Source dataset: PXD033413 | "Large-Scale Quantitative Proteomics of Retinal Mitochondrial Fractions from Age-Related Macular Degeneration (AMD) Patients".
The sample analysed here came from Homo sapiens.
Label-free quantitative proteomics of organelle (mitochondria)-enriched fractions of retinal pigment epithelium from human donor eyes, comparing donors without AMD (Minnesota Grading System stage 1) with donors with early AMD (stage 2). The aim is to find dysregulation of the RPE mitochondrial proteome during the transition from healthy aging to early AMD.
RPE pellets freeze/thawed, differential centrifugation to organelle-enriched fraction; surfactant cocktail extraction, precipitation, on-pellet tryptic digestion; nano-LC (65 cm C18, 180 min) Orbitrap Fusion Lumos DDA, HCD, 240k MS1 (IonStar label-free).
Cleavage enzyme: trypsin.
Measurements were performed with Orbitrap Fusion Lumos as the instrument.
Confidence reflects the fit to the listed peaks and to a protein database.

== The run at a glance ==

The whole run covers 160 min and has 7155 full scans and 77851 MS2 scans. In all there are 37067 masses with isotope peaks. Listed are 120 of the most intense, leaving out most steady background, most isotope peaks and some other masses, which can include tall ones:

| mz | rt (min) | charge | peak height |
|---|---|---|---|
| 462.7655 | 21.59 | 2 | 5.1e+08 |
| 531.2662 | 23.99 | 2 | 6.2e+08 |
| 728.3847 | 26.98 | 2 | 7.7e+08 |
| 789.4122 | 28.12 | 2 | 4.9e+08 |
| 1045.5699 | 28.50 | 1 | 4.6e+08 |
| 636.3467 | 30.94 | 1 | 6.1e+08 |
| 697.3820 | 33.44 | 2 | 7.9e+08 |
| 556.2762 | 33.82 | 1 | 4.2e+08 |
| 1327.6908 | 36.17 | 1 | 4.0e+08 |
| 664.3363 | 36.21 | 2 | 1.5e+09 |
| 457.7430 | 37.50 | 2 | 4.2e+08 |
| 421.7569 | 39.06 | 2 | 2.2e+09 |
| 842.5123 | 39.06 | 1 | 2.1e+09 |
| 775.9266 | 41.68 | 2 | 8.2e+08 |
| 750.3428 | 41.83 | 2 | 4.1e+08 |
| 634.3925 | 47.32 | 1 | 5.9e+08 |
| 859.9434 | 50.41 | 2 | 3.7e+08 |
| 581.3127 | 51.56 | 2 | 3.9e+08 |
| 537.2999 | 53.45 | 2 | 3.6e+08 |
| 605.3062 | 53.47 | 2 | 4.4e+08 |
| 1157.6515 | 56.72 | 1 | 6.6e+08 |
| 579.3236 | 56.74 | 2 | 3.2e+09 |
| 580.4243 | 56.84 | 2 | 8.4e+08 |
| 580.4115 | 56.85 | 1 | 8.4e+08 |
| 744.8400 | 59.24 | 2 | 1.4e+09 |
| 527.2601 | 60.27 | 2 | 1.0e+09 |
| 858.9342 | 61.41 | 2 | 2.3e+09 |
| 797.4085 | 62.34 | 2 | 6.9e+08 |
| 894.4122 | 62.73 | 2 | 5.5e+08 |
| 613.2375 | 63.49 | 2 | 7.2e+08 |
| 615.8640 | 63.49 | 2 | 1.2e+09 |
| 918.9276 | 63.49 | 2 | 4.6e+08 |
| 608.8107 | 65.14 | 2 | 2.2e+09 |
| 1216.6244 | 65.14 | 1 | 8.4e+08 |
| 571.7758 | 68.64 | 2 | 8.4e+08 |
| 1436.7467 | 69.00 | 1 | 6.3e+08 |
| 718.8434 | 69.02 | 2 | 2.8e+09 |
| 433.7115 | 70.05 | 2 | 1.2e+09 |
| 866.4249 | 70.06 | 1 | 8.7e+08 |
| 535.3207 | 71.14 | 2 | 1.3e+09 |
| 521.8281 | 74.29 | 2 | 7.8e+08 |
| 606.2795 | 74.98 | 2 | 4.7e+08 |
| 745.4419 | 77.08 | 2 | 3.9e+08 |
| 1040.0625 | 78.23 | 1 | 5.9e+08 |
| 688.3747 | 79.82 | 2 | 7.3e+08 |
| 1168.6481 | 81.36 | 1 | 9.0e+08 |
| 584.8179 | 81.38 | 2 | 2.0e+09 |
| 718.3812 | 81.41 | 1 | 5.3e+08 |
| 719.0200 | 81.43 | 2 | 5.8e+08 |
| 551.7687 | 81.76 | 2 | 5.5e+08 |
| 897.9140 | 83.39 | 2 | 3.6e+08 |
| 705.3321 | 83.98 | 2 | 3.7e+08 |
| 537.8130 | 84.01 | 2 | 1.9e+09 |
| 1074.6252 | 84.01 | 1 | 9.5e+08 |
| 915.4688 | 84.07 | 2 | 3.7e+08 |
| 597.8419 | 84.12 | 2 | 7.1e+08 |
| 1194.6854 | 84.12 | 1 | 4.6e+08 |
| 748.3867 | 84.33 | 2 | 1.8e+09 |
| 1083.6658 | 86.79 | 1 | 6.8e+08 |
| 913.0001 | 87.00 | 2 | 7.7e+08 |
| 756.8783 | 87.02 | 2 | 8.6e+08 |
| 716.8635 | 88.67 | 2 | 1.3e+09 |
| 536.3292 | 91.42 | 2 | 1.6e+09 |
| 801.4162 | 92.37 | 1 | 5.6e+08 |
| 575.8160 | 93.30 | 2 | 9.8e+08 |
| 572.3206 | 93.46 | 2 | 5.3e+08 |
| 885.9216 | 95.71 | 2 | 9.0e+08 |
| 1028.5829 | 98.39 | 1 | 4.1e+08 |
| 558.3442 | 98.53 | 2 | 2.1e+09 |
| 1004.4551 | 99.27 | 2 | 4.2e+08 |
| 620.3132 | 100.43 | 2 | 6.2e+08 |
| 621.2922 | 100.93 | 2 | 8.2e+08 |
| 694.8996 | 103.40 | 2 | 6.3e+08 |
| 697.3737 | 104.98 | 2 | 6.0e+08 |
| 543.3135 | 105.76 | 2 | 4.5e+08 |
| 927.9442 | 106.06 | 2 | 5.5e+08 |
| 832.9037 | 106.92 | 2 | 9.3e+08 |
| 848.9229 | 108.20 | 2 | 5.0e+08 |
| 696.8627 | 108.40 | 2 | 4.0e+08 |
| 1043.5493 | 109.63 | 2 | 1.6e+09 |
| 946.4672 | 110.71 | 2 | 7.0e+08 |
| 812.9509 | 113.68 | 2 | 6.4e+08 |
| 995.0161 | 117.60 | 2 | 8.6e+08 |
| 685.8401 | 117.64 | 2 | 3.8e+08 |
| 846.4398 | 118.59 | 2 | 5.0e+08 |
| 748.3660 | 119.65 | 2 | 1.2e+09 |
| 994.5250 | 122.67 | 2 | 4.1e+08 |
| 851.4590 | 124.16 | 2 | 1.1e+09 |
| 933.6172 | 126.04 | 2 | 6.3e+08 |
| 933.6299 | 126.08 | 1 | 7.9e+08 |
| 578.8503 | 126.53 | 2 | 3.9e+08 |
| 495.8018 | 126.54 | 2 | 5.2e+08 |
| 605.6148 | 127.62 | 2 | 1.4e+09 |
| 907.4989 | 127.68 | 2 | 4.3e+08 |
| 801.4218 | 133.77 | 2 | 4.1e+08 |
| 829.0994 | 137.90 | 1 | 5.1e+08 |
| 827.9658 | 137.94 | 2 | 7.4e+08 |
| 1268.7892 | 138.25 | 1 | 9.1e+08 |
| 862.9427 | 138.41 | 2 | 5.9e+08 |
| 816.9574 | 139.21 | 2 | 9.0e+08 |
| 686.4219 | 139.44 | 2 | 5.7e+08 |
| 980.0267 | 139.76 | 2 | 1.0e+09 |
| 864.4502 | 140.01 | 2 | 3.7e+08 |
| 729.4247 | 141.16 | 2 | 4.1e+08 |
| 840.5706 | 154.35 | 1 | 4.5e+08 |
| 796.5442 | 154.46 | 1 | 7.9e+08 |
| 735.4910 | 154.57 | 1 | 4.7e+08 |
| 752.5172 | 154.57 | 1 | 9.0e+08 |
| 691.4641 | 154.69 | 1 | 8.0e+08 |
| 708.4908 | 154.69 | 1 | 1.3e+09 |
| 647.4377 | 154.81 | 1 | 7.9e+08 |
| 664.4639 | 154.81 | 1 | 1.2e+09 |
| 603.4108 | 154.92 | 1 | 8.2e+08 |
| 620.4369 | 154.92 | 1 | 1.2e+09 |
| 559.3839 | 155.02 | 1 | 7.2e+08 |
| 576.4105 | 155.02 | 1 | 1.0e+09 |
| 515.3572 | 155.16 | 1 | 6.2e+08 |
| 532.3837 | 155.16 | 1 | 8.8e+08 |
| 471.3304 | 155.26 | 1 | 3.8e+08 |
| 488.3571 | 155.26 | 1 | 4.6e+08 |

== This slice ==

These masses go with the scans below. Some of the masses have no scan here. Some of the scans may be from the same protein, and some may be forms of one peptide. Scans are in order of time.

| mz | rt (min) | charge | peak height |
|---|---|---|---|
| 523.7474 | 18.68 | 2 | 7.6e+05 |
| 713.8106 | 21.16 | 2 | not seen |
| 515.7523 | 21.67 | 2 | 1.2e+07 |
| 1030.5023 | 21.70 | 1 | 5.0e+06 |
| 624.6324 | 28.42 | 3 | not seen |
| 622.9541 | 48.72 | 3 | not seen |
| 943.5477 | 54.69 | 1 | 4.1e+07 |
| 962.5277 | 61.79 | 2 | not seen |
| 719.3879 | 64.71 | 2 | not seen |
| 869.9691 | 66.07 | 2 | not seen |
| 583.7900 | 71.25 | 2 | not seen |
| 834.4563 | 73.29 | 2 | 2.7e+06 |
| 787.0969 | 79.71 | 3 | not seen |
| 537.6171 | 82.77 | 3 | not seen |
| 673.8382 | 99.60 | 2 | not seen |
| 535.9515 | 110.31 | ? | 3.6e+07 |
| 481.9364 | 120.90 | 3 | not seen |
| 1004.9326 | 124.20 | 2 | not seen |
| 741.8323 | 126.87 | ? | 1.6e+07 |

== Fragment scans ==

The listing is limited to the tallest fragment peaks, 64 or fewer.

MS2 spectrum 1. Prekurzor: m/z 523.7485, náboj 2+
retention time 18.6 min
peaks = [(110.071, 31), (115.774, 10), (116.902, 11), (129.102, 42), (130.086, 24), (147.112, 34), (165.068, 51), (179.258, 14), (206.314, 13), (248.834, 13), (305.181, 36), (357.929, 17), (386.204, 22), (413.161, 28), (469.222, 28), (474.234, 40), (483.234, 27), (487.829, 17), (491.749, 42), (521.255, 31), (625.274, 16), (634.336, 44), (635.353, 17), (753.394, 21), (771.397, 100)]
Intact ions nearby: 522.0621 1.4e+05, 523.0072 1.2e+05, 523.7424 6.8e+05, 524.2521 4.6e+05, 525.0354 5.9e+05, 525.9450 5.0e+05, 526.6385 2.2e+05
Top hit: M[+15.9949]QHLSEGTK
Reliability: secure, 99%
Fragment assignments: 147.11 y1, 305.18 y3, 521.26 y5, 634.34 y6, 771.40 y7, 386.20 y7^2+, 413.16 b3, 129.10 y1-H2O, 130.09 y1-NH3, 753.39 y7-H2O, 491.75 precursor-CH4SO^2+, 110.07 immonium H

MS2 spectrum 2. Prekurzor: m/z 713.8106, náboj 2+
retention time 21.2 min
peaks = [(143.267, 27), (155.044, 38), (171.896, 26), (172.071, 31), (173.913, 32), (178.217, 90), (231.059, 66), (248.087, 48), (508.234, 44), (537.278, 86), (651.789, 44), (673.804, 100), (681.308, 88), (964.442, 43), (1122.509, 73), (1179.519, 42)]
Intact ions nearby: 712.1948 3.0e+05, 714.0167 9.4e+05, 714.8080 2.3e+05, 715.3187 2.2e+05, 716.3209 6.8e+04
Top hit: LGTQHPESNSAGND
Reliability: probable, 90%
Fragment assignments: 248.09 y2, 537.28 b5, 964.44 b9, 1122.51 b11, 1179.52 b12, 231.06 y2-NH3, 172.07 int(GN)

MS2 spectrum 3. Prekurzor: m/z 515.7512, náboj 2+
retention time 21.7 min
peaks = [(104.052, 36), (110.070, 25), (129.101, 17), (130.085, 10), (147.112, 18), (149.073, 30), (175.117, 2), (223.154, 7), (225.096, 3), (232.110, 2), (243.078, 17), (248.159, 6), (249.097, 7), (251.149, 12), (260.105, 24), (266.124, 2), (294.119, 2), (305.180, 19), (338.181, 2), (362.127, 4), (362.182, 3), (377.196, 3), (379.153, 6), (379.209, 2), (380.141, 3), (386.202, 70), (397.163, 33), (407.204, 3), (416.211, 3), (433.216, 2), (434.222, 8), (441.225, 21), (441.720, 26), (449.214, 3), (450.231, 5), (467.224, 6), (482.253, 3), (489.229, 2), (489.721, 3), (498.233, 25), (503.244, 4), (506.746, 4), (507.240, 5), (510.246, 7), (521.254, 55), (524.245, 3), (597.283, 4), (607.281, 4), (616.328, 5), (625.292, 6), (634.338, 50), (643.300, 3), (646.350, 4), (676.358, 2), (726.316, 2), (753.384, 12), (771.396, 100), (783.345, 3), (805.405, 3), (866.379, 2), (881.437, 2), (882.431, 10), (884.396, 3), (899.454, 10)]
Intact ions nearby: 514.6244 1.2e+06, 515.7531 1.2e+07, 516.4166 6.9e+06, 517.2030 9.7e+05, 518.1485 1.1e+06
Relative to scan 1, this peptide measures about 15.99 Da lighter. The peaks in common include that scan's y1, y3, y5, y6, y7 and y7^2+. Shifted by that mass: that scan's b3 to 397.16.
Top hit: MQHLSEGTK
Reliability: secure, 99%
Fragment assignments: 147.11 y1, 248.16 y2, 305.18 y3, 434.22 y4, 521.25 y5, 634.34 y6, 771.40 y7, 386.20 y7^2+, 899.45 y8, 450.23 y8^2+, 260.11 b2, 397.16 b3, 510.25 b4, 597.28 b5, 726.32 b6, 783.35 b7, 884.40 b8, 129.10 y1-H2O, 130.09 y1-NH3, 416.21 y4-H2O, 503.24 y5-H2O, 616.33 y6-H2O, 753.38 y7-H2O, 377.20 y7-H2O^2+, 881.44 y8-H2O, 882.43 y8-NH3, 441.23 y8-H2O^2+, 441.72 y8-NH3^2+, 243.08 b2-NH3, 379.15 b3-H2O, 380.14 b3-NH3, 866.38 b8-H2O, 232.11 a2, 482.25 a4, 506.75 precursor-H2O^2+, 507.24 precursor-NH3^2+, 223.15 int(HL-CO), 251.15 int(HL), 266.12 int(QH), 338.18 int(HLS), 379.21 int(QHL), 467.22 int(HLSE), 104.05 immonium M, 110.07 immonium H

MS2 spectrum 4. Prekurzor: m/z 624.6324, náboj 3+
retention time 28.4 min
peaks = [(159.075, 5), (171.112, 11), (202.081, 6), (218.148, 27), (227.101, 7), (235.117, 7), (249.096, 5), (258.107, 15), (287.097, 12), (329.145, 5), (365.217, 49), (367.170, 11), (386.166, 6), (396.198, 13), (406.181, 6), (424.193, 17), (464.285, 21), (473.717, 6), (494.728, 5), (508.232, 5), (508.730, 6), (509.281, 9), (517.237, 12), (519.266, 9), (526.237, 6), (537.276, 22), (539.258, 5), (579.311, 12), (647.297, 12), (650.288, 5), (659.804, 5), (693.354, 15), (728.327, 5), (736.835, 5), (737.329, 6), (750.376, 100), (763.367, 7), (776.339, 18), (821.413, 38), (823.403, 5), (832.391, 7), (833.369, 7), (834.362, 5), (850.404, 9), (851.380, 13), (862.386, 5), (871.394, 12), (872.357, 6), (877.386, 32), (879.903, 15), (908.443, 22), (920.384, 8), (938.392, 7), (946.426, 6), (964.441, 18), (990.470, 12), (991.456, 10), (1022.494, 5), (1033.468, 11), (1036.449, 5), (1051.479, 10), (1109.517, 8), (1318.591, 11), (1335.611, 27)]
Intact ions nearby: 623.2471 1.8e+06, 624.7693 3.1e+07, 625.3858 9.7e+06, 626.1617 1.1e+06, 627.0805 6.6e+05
Compared with scan 2, the neutral mass is about 445.27 Da heavier. The peaks in common include scan 2's b5 and b9. Moved by the same mass: that scan's y2 to 693.35 (y6 here).
Top hit: LGTQHPESNSAGNDVFAK
Reliability: secure, 99%
Fragment assignments: 218.15 y2, 365.22 y3, 464.29 y4, 579.31 y5, 693.35 y6, 750.38 y7, 821.41 y8, 908.44 y9, 1022.49 y10, 1109.52 y11, 1335.61 y13, 736.84 y14^2+, 851.38 y16^2+, 879.90 y17^2+, 171.11 b2, 537.28 b5, 763.37 b7, 850.40 b8, 964.44 b9, 1051.48 b10, 526.24 b10^2+, 647.30 b13^2+, 1318.59 y13-NH3, 659.80 y13-NH3^2+, 728.33 y14-NH3^2+, 871.39 y17-NH3^2+, 519.27 b5-H2O, 832.39 b8-H2O, 833.37 b8-NH3, 946.43 b9-H2O, 473.72 b9-H2O^2+, 1033.47 b10-H2O, 517.24 b10-H2O^2+, 509.28 a5, 159.08 int(GT), 202.08 int(SN), 227.10 int(PE), 235.12 int(HP), 287.10 int(GND), 329.15 int(NDV), 367.17 int(TQH), 386.17 int(GNDV), 424.19 int(GTQH)

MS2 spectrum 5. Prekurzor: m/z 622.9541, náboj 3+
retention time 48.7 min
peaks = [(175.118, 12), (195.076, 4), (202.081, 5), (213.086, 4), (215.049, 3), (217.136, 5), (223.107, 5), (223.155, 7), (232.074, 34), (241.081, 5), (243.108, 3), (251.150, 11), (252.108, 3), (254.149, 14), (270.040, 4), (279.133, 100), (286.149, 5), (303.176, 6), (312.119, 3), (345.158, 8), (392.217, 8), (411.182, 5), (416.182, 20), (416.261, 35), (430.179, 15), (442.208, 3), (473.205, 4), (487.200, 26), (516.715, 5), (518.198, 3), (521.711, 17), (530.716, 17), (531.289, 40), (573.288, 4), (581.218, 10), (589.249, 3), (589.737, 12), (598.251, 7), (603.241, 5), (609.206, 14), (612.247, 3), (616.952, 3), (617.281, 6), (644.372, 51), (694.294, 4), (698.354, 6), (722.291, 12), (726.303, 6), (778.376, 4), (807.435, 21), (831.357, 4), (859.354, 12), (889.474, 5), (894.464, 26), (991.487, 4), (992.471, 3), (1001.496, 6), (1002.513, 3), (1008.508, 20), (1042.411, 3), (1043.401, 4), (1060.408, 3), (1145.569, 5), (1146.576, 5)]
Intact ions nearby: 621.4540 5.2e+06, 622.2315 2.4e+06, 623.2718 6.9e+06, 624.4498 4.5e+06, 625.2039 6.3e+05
Top hit: [-17.0265]-QEAC[+57.0215]HLHNSYLDLQR
Reliability: secure, 99%
Fragment assignments: 175.12 y1, 303.18 y2, 416.26 y3, 531.29 y4, 644.37 y5, 807.44 y6, 894.46 y7, 1008.51 y8, 1145.57 y9, 573.29 y9^2+, 698.35 y11^2+, 778.38 y12^2+, 241.08 b2, 312.12 b3, 609.21 b5, 722.29 b6, 859.35 b7, 430.18 b7^2+, 487.20 b8^2+, 530.72 b9^2+, 612.25 b10^2+, 726.30 b12^2+, 286.15 y2-NH3, 991.49 y8-NH3, 1042.41 b9-H2O, 1043.40 b9-NH3, 521.71 b9-H2O^2+, 603.24 b10-H2O^2+, 213.09 a2, 694.29 a6, 831.36 a7, 616.95 precursor-H2O^3+, 617.28 precursor-NH3^3+, 202.08 int(NS), 223.16 int(HL-CO), 232.07 int(AC[+57.0215]), 251.15 int(HL), 252.11 int(HN), 411.18 int(C[+57.0215]HL), 1146.58 y9 iso1

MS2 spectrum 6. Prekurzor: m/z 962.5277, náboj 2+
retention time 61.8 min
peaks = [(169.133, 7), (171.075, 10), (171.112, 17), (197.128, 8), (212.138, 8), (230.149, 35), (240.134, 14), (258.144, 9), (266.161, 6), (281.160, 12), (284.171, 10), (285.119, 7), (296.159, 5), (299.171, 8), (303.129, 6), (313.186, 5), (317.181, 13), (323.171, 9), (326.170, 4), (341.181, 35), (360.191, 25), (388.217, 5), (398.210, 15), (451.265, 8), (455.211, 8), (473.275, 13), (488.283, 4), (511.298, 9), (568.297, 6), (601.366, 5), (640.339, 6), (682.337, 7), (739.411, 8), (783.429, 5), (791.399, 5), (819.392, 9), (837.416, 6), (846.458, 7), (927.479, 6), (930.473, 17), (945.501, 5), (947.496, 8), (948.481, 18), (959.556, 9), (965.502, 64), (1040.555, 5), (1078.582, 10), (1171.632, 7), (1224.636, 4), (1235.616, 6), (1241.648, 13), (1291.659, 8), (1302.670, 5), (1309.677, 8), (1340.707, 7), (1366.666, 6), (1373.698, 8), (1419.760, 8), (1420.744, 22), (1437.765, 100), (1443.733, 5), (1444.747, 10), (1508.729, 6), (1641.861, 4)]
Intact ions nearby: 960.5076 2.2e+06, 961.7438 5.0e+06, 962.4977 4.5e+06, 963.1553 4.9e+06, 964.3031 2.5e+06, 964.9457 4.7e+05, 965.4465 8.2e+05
Top hit: GISTKPVYIPEVELNHK
Reliability: secure, 99%
Fragment assignments: 284.17 y2, 398.21 y3, 511.30 y4, 640.34 y5, 739.41 y6, 965.50 y8, 1078.58 y9, 1241.65 y10, 1340.71 y11, 1437.77 y12, 783.43 y13^2+, 171.11 b2, 258.14 b3, 846.46 b8, 959.56 b9, 266.16 y2-H2O, 947.50 y8-H2O, 948.48 y8-NH3, 1224.64 y10-NH3, 1419.76 y12-H2O, 1420.74 y12-NH3, 240.13 b3-H2O, 341.18 b4-H2O, 230.15 a3, 169.13 int(PV-CO), 197.13 int(PV), 299.17 int(STK-H2O), 317.18 int(STK), 326.17 int(PEV), 360.19 int(PVY), 455.21 int(PEVE), 473.28 int(PVYI), 488.28 int(KPVY), 568.30 int(PEVEL), 682.34 int(PEVELN)

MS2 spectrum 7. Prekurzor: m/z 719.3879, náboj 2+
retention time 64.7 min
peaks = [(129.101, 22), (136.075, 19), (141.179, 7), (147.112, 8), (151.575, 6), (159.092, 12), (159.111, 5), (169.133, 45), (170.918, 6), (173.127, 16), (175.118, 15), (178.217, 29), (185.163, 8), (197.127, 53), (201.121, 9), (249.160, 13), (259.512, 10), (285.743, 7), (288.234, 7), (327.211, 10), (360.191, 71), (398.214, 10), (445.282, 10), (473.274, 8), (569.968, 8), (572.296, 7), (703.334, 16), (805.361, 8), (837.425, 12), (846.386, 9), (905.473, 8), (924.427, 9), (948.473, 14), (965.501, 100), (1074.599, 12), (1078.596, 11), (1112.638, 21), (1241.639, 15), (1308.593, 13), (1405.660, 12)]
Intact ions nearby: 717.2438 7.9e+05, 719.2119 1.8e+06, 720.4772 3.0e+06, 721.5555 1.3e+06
Relative to scan 6, the neutral mass is about 486.28 Da lighter. The peaks in common include that scan's y3, y8, y9 and y10. Shifted by that mass: scan 6's b9 to 473.27 (b4 here).
Top hit: PVYIPEVELNHK
Reliability: probable, 85%
Fragment assignments: 147.11 y1, 398.21 y3, 965.50 y8, 1078.60 y9, 1241.64 y10, 197.13 b2, 360.19 b3, 473.27 b4, 129.10 y1-H2O, 948.47 y8-NH3, 169.13 a2, 445.28 a4, 136.08 immonium Y

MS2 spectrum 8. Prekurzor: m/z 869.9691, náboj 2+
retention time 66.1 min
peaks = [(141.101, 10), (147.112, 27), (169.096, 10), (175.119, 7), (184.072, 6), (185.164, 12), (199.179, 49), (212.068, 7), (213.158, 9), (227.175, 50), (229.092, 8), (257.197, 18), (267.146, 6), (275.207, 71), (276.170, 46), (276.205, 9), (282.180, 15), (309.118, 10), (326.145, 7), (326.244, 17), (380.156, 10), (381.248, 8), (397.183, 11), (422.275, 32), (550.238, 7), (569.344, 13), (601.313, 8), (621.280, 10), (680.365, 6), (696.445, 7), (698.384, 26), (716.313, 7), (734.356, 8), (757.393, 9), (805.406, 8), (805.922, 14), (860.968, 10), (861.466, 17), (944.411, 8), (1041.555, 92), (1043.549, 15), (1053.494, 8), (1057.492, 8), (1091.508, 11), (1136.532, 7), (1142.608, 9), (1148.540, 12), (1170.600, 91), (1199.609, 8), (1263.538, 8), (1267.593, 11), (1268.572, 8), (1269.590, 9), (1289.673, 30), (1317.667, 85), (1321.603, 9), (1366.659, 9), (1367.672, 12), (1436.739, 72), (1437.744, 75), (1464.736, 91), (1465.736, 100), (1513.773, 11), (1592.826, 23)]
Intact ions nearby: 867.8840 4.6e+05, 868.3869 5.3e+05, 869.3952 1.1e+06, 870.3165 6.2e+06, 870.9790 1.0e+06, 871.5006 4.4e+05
Top hit: LLVVDRETDEFFKK
Reliability: secure, 99%
Fragment assignments: 147.11 y1, 275.21 y2, 422.28 y3, 569.34 y4, 698.38 y5, 1199.61 y9, 227.18 b2, 326.24 b3, 696.45 b6, 1041.56 b9, 1170.60 b10, 1317.67 b11, 1464.74 b12, 1592.83 b13, 257.20 y2-H2O, 199.18 a2, 1142.61 a10, 1289.67 a11, 1436.74 a12, 860.97 precursor-H2O^2+, 861.47 precursor-NH3^2+, 185.16 int(LV-CO), 213.16 int(LV), 276.17 int(FK), 1437.74 a12 iso1, 1465.74 b12 iso1

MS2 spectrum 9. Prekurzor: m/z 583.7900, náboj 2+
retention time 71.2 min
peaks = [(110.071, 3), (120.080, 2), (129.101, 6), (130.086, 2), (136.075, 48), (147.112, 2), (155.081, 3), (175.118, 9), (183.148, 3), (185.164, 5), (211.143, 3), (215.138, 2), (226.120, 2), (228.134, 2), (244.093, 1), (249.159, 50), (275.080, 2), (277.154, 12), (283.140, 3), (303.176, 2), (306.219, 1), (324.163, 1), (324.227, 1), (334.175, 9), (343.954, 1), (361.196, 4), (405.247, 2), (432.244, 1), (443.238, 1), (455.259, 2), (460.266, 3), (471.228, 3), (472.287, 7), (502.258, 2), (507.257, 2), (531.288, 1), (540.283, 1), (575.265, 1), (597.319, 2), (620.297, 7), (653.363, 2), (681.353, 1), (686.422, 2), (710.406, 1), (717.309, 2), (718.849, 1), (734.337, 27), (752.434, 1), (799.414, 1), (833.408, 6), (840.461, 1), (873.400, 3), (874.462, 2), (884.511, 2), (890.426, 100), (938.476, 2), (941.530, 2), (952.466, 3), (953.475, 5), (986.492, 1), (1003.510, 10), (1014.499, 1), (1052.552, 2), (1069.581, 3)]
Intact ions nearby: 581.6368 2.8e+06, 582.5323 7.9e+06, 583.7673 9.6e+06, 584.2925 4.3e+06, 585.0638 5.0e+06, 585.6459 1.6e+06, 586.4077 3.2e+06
Top hit: YLGVNC[+57.0215]VWR
Reliability: secure, 99%
Fragment assignments: 175.12 y1, 361.20 y2, 460.27 y3, 620.30 y4, 734.34 y5, 833.41 y6, 890.43 y7, 1003.51 y8, 502.26 y8^2+, 277.15 b2, 334.18 b3, 443.24 y3-NH3, 717.31 y5-NH3, 873.40 y7-NH3, 986.49 y8-NH3, 249.16 a2, 275.08 int(NC[+57.0215]), 136.08 immonium Y

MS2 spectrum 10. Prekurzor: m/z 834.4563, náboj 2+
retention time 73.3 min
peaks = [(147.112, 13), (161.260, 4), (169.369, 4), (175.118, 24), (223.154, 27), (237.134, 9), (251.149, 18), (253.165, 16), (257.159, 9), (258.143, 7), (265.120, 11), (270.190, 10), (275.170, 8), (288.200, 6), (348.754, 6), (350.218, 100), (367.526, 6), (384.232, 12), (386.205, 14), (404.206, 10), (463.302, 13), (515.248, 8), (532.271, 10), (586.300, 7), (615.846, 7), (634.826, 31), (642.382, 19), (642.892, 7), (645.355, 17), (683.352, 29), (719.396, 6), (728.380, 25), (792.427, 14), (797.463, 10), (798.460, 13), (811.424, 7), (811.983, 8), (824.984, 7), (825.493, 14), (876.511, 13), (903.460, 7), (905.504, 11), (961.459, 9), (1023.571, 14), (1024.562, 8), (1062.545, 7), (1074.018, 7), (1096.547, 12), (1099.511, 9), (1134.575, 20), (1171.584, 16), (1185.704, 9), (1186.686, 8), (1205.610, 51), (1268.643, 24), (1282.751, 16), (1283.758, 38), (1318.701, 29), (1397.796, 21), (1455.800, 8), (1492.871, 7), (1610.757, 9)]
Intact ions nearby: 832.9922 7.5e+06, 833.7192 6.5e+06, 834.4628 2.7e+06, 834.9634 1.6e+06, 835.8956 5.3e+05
Top hit: IVHIANDLFLQEQK
Reliability: secure, 99%
Fragment assignments: 147.11 y1, 275.17 y2, 532.27 y4, 645.36 y5, 792.43 y6, 905.50 y7, 1134.58 y9, 1205.61 y10, 1318.70 y11, 728.38 y12^2+, 350.22 b3, 463.30 b4, 1023.57 b9, 257.16 y2-H2O, 258.14 y2-NH3, 386.21 y3-H2O, 515.25 y4-NH3

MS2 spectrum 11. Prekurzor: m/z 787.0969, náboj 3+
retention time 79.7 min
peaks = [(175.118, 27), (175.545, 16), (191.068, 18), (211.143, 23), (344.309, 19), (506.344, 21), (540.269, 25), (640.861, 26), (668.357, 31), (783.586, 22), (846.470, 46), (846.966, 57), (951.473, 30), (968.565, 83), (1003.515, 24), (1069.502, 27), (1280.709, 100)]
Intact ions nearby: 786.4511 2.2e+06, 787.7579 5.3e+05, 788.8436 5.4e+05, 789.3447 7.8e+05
Top hit: KPLVDDPGEKPSQPIEVLLER
Reliability: probable, 90%
Fragment assignments: 175.12 y1, 968.57 y8, 1280.71 y11, 640.86 y11^2+, 846.47 y15^2+, 668.36 b6, 951.47 b9, 211.14 b4-NH3^2+, 846.97 y15^2+ iso1

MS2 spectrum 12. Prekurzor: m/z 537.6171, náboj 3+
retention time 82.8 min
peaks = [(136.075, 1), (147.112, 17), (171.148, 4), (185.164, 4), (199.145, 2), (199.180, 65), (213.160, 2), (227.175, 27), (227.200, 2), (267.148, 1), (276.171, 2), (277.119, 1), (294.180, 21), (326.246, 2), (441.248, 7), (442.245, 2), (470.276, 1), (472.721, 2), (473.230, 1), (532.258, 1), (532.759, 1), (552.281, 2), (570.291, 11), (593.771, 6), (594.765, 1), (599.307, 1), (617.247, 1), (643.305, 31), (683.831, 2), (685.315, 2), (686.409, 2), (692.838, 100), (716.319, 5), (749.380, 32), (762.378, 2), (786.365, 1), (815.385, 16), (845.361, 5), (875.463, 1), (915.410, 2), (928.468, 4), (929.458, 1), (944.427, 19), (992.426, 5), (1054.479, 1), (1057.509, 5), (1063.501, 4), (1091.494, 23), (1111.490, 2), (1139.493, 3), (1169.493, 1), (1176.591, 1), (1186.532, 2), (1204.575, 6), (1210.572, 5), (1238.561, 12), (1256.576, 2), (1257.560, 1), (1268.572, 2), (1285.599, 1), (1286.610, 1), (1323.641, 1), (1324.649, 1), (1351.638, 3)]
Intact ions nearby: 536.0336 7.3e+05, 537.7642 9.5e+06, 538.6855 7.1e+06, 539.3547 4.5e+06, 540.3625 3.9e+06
Compared with scan 8, this peptide measures about 128.09 Da lighter. Shared peaks include scan 8's b2, b3 and y1. Moved by the same mass: scan 8's y3 to 294.18 (y2 here), y4 to 441.25 (y3 here), y5 to 570.29 (y4 here).
Top hit: LLVVDRETDEFFK
Reliability: secure, 99%
Fragment assignments: 147.11 y1, 294.18 y2, 441.25 y3, 570.29 y4, 685.32 y5, 786.37 y6, 915.41 y7, 1186.53 y9, 593.77 y9^2+, 1285.60 y10, 643.31 y10^2+, 692.84 y11^2+, 749.38 y12^2+, 227.18 b2, 326.25 b3, 276.17 y2-H2O, 552.28 y4-H2O, 1054.48 y8-NH3, 1268.57 y10-NH3, 683.83 y11-H2O^2+, 199.18 a2, 171.15 int(VV-CO), 185.16 int(LV-CO), 199.15 int(VV), 213.16 int(LV), 277.12 int(EF), 1286.61 y10 iso1

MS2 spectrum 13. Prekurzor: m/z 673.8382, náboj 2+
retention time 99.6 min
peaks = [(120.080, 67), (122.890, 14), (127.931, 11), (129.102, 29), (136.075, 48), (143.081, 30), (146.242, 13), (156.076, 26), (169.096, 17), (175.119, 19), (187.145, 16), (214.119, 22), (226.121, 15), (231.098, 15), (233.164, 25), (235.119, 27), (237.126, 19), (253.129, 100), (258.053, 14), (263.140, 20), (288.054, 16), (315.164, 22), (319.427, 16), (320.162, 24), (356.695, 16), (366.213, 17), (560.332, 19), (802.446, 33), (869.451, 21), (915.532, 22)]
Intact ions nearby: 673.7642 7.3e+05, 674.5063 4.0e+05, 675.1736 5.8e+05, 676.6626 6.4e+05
Top hit: AAATYVQEFLPH
Reliability: secure, 99%
Fragment assignments: 156.08 y1, 253.13 y2, 366.21 y3, 869.45 y7, 143.08 b2, 214.12 b3, 315.16 b4, 235.12 y2-H2O, 263.14 int(YV), 120.08 immonium F, 136.08 immonium Y

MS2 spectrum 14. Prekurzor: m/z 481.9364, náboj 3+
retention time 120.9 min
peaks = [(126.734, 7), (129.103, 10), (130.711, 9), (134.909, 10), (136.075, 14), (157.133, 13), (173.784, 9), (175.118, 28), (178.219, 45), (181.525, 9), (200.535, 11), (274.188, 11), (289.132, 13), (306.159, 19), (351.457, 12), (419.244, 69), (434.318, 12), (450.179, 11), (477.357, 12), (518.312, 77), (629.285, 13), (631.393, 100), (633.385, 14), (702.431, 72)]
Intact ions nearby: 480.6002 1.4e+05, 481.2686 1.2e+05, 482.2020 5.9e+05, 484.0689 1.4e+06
Top hit: GSLNEQIALVLMR
Reliability: secure, 99%
Fragment assignments: 175.12 y1, 306.16 y2, 419.24 y3, 518.31 y4, 631.39 y5, 702.43 y6, 629.29 b6, 289.13 y2-NH3

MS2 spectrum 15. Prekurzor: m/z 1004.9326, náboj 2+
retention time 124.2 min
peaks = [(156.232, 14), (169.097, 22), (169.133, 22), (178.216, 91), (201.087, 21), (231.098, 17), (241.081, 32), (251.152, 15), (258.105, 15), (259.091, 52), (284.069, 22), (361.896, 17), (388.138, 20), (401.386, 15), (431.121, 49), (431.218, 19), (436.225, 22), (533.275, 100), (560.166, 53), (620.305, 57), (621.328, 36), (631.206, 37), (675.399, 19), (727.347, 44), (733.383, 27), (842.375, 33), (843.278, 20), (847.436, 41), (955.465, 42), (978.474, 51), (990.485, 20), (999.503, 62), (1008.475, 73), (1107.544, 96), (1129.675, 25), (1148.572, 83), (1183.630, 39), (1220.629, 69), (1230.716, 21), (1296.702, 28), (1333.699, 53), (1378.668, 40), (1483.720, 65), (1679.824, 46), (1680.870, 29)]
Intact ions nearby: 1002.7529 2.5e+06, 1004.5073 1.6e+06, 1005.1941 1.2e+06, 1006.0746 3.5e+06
Top hit: C[+39.9949]SAEEATEGLMNLSPSAMK
Reliability: favoured, 70%
Fragment assignments: 436.23 y4, 533.28 y5, 620.31 y6, 733.38 y7, 847.44 y8, 978.47 y9, 1148.57 y11, 1378.67 y13, 431.12 b4, 560.17 b5, 631.21 b6, 284.07 b3-H2O, 843.28 b8-H2O

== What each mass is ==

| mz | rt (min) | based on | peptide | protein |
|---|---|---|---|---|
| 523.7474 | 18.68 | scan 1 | M[+15.9949]QHLSEGTK | ACBD5 |
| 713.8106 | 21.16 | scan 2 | LGTQHPESNSAGND | CLIC6 |
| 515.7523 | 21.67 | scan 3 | MQHLSEGTK | ACBD5 |
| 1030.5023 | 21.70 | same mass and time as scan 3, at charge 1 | MQHLSEGTK | ACBD5 |
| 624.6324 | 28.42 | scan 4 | LGTQHPESNSAGNDVFAK | CLIC6 |
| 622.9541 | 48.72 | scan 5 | [-17.0265]-QEAC[+57.0215]HLHNSYLDLQR | SEL1L3 |
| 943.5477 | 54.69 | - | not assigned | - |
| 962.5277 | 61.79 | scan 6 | GISTKPVYIPEVELNHK | TRIM25 |
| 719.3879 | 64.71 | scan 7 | PVYIPEVELNHK | TRIM25 |
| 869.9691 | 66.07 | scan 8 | LLVVDRETDEFFKK | NHERF1 |
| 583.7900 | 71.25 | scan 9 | YLGVNC[+57.0215]VWR | SEL1L3 |
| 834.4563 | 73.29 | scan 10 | IVHIANDLFLQEQK | PHKA1 |
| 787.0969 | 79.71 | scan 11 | KPLVDDPGEKPSQPIEVLLER | SORBS3 |
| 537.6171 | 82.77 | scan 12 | LLVVDRETDEFFK | NHERF1 |
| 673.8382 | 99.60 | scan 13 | AAATYVQEFLPH | PHKA1 |
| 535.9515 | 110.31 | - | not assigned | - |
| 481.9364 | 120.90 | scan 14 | GSLNEQIALVLMR | ACBD5 |
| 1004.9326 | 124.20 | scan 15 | C[+39.9949]SAEEATEGLMNLSPSAMK (uncertain) | PHKA1, if the peptide is right |
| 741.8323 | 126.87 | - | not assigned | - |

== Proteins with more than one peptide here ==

- Scans 1, 3 and 14: 2 peptides of Acyl-CoA-binding domain-containing protein 5 (ACBD5, Q5T8D3). These scans cover residues 414-422 and 443-455 of its 534 residues.
- Scans 2 and 4: 2 peptides of Chloride intracellular channel protein 6 (CLIC6, Q96NY7). These scans cover residues 559-576 of its 704 residues.
- Scans 5 and 9: 2 peptides of Protein sel-1 homolog 3 (SEL1L3, Q68CR1). These scans cover residues 472-486 and 926-934 of its 1132 residues.
- Scans 6 and 7: 2 peptides of E3 ubiquitin/ISG15 ligase TRIM25 (TRIM25, Q14258). These scans cover residues 316-332 of its 630 residues.
- Scans 8 and 12: 2 peptides of Na(+)/H(+) exchange regulatory cofactor NHE-RF1 (NHERF1, O14745). These scans cover residues 228-241 of its 358 residues.
- Scans 10 and 13: 2 peptides of Phosphorylase b kinase regulatory subunit alpha, skeletal muscle isoform (PHKA1, P46020). These scans cover residues 1154-1167 and 1206-1217 of its 1223 residues. Scan 15 may belong here too.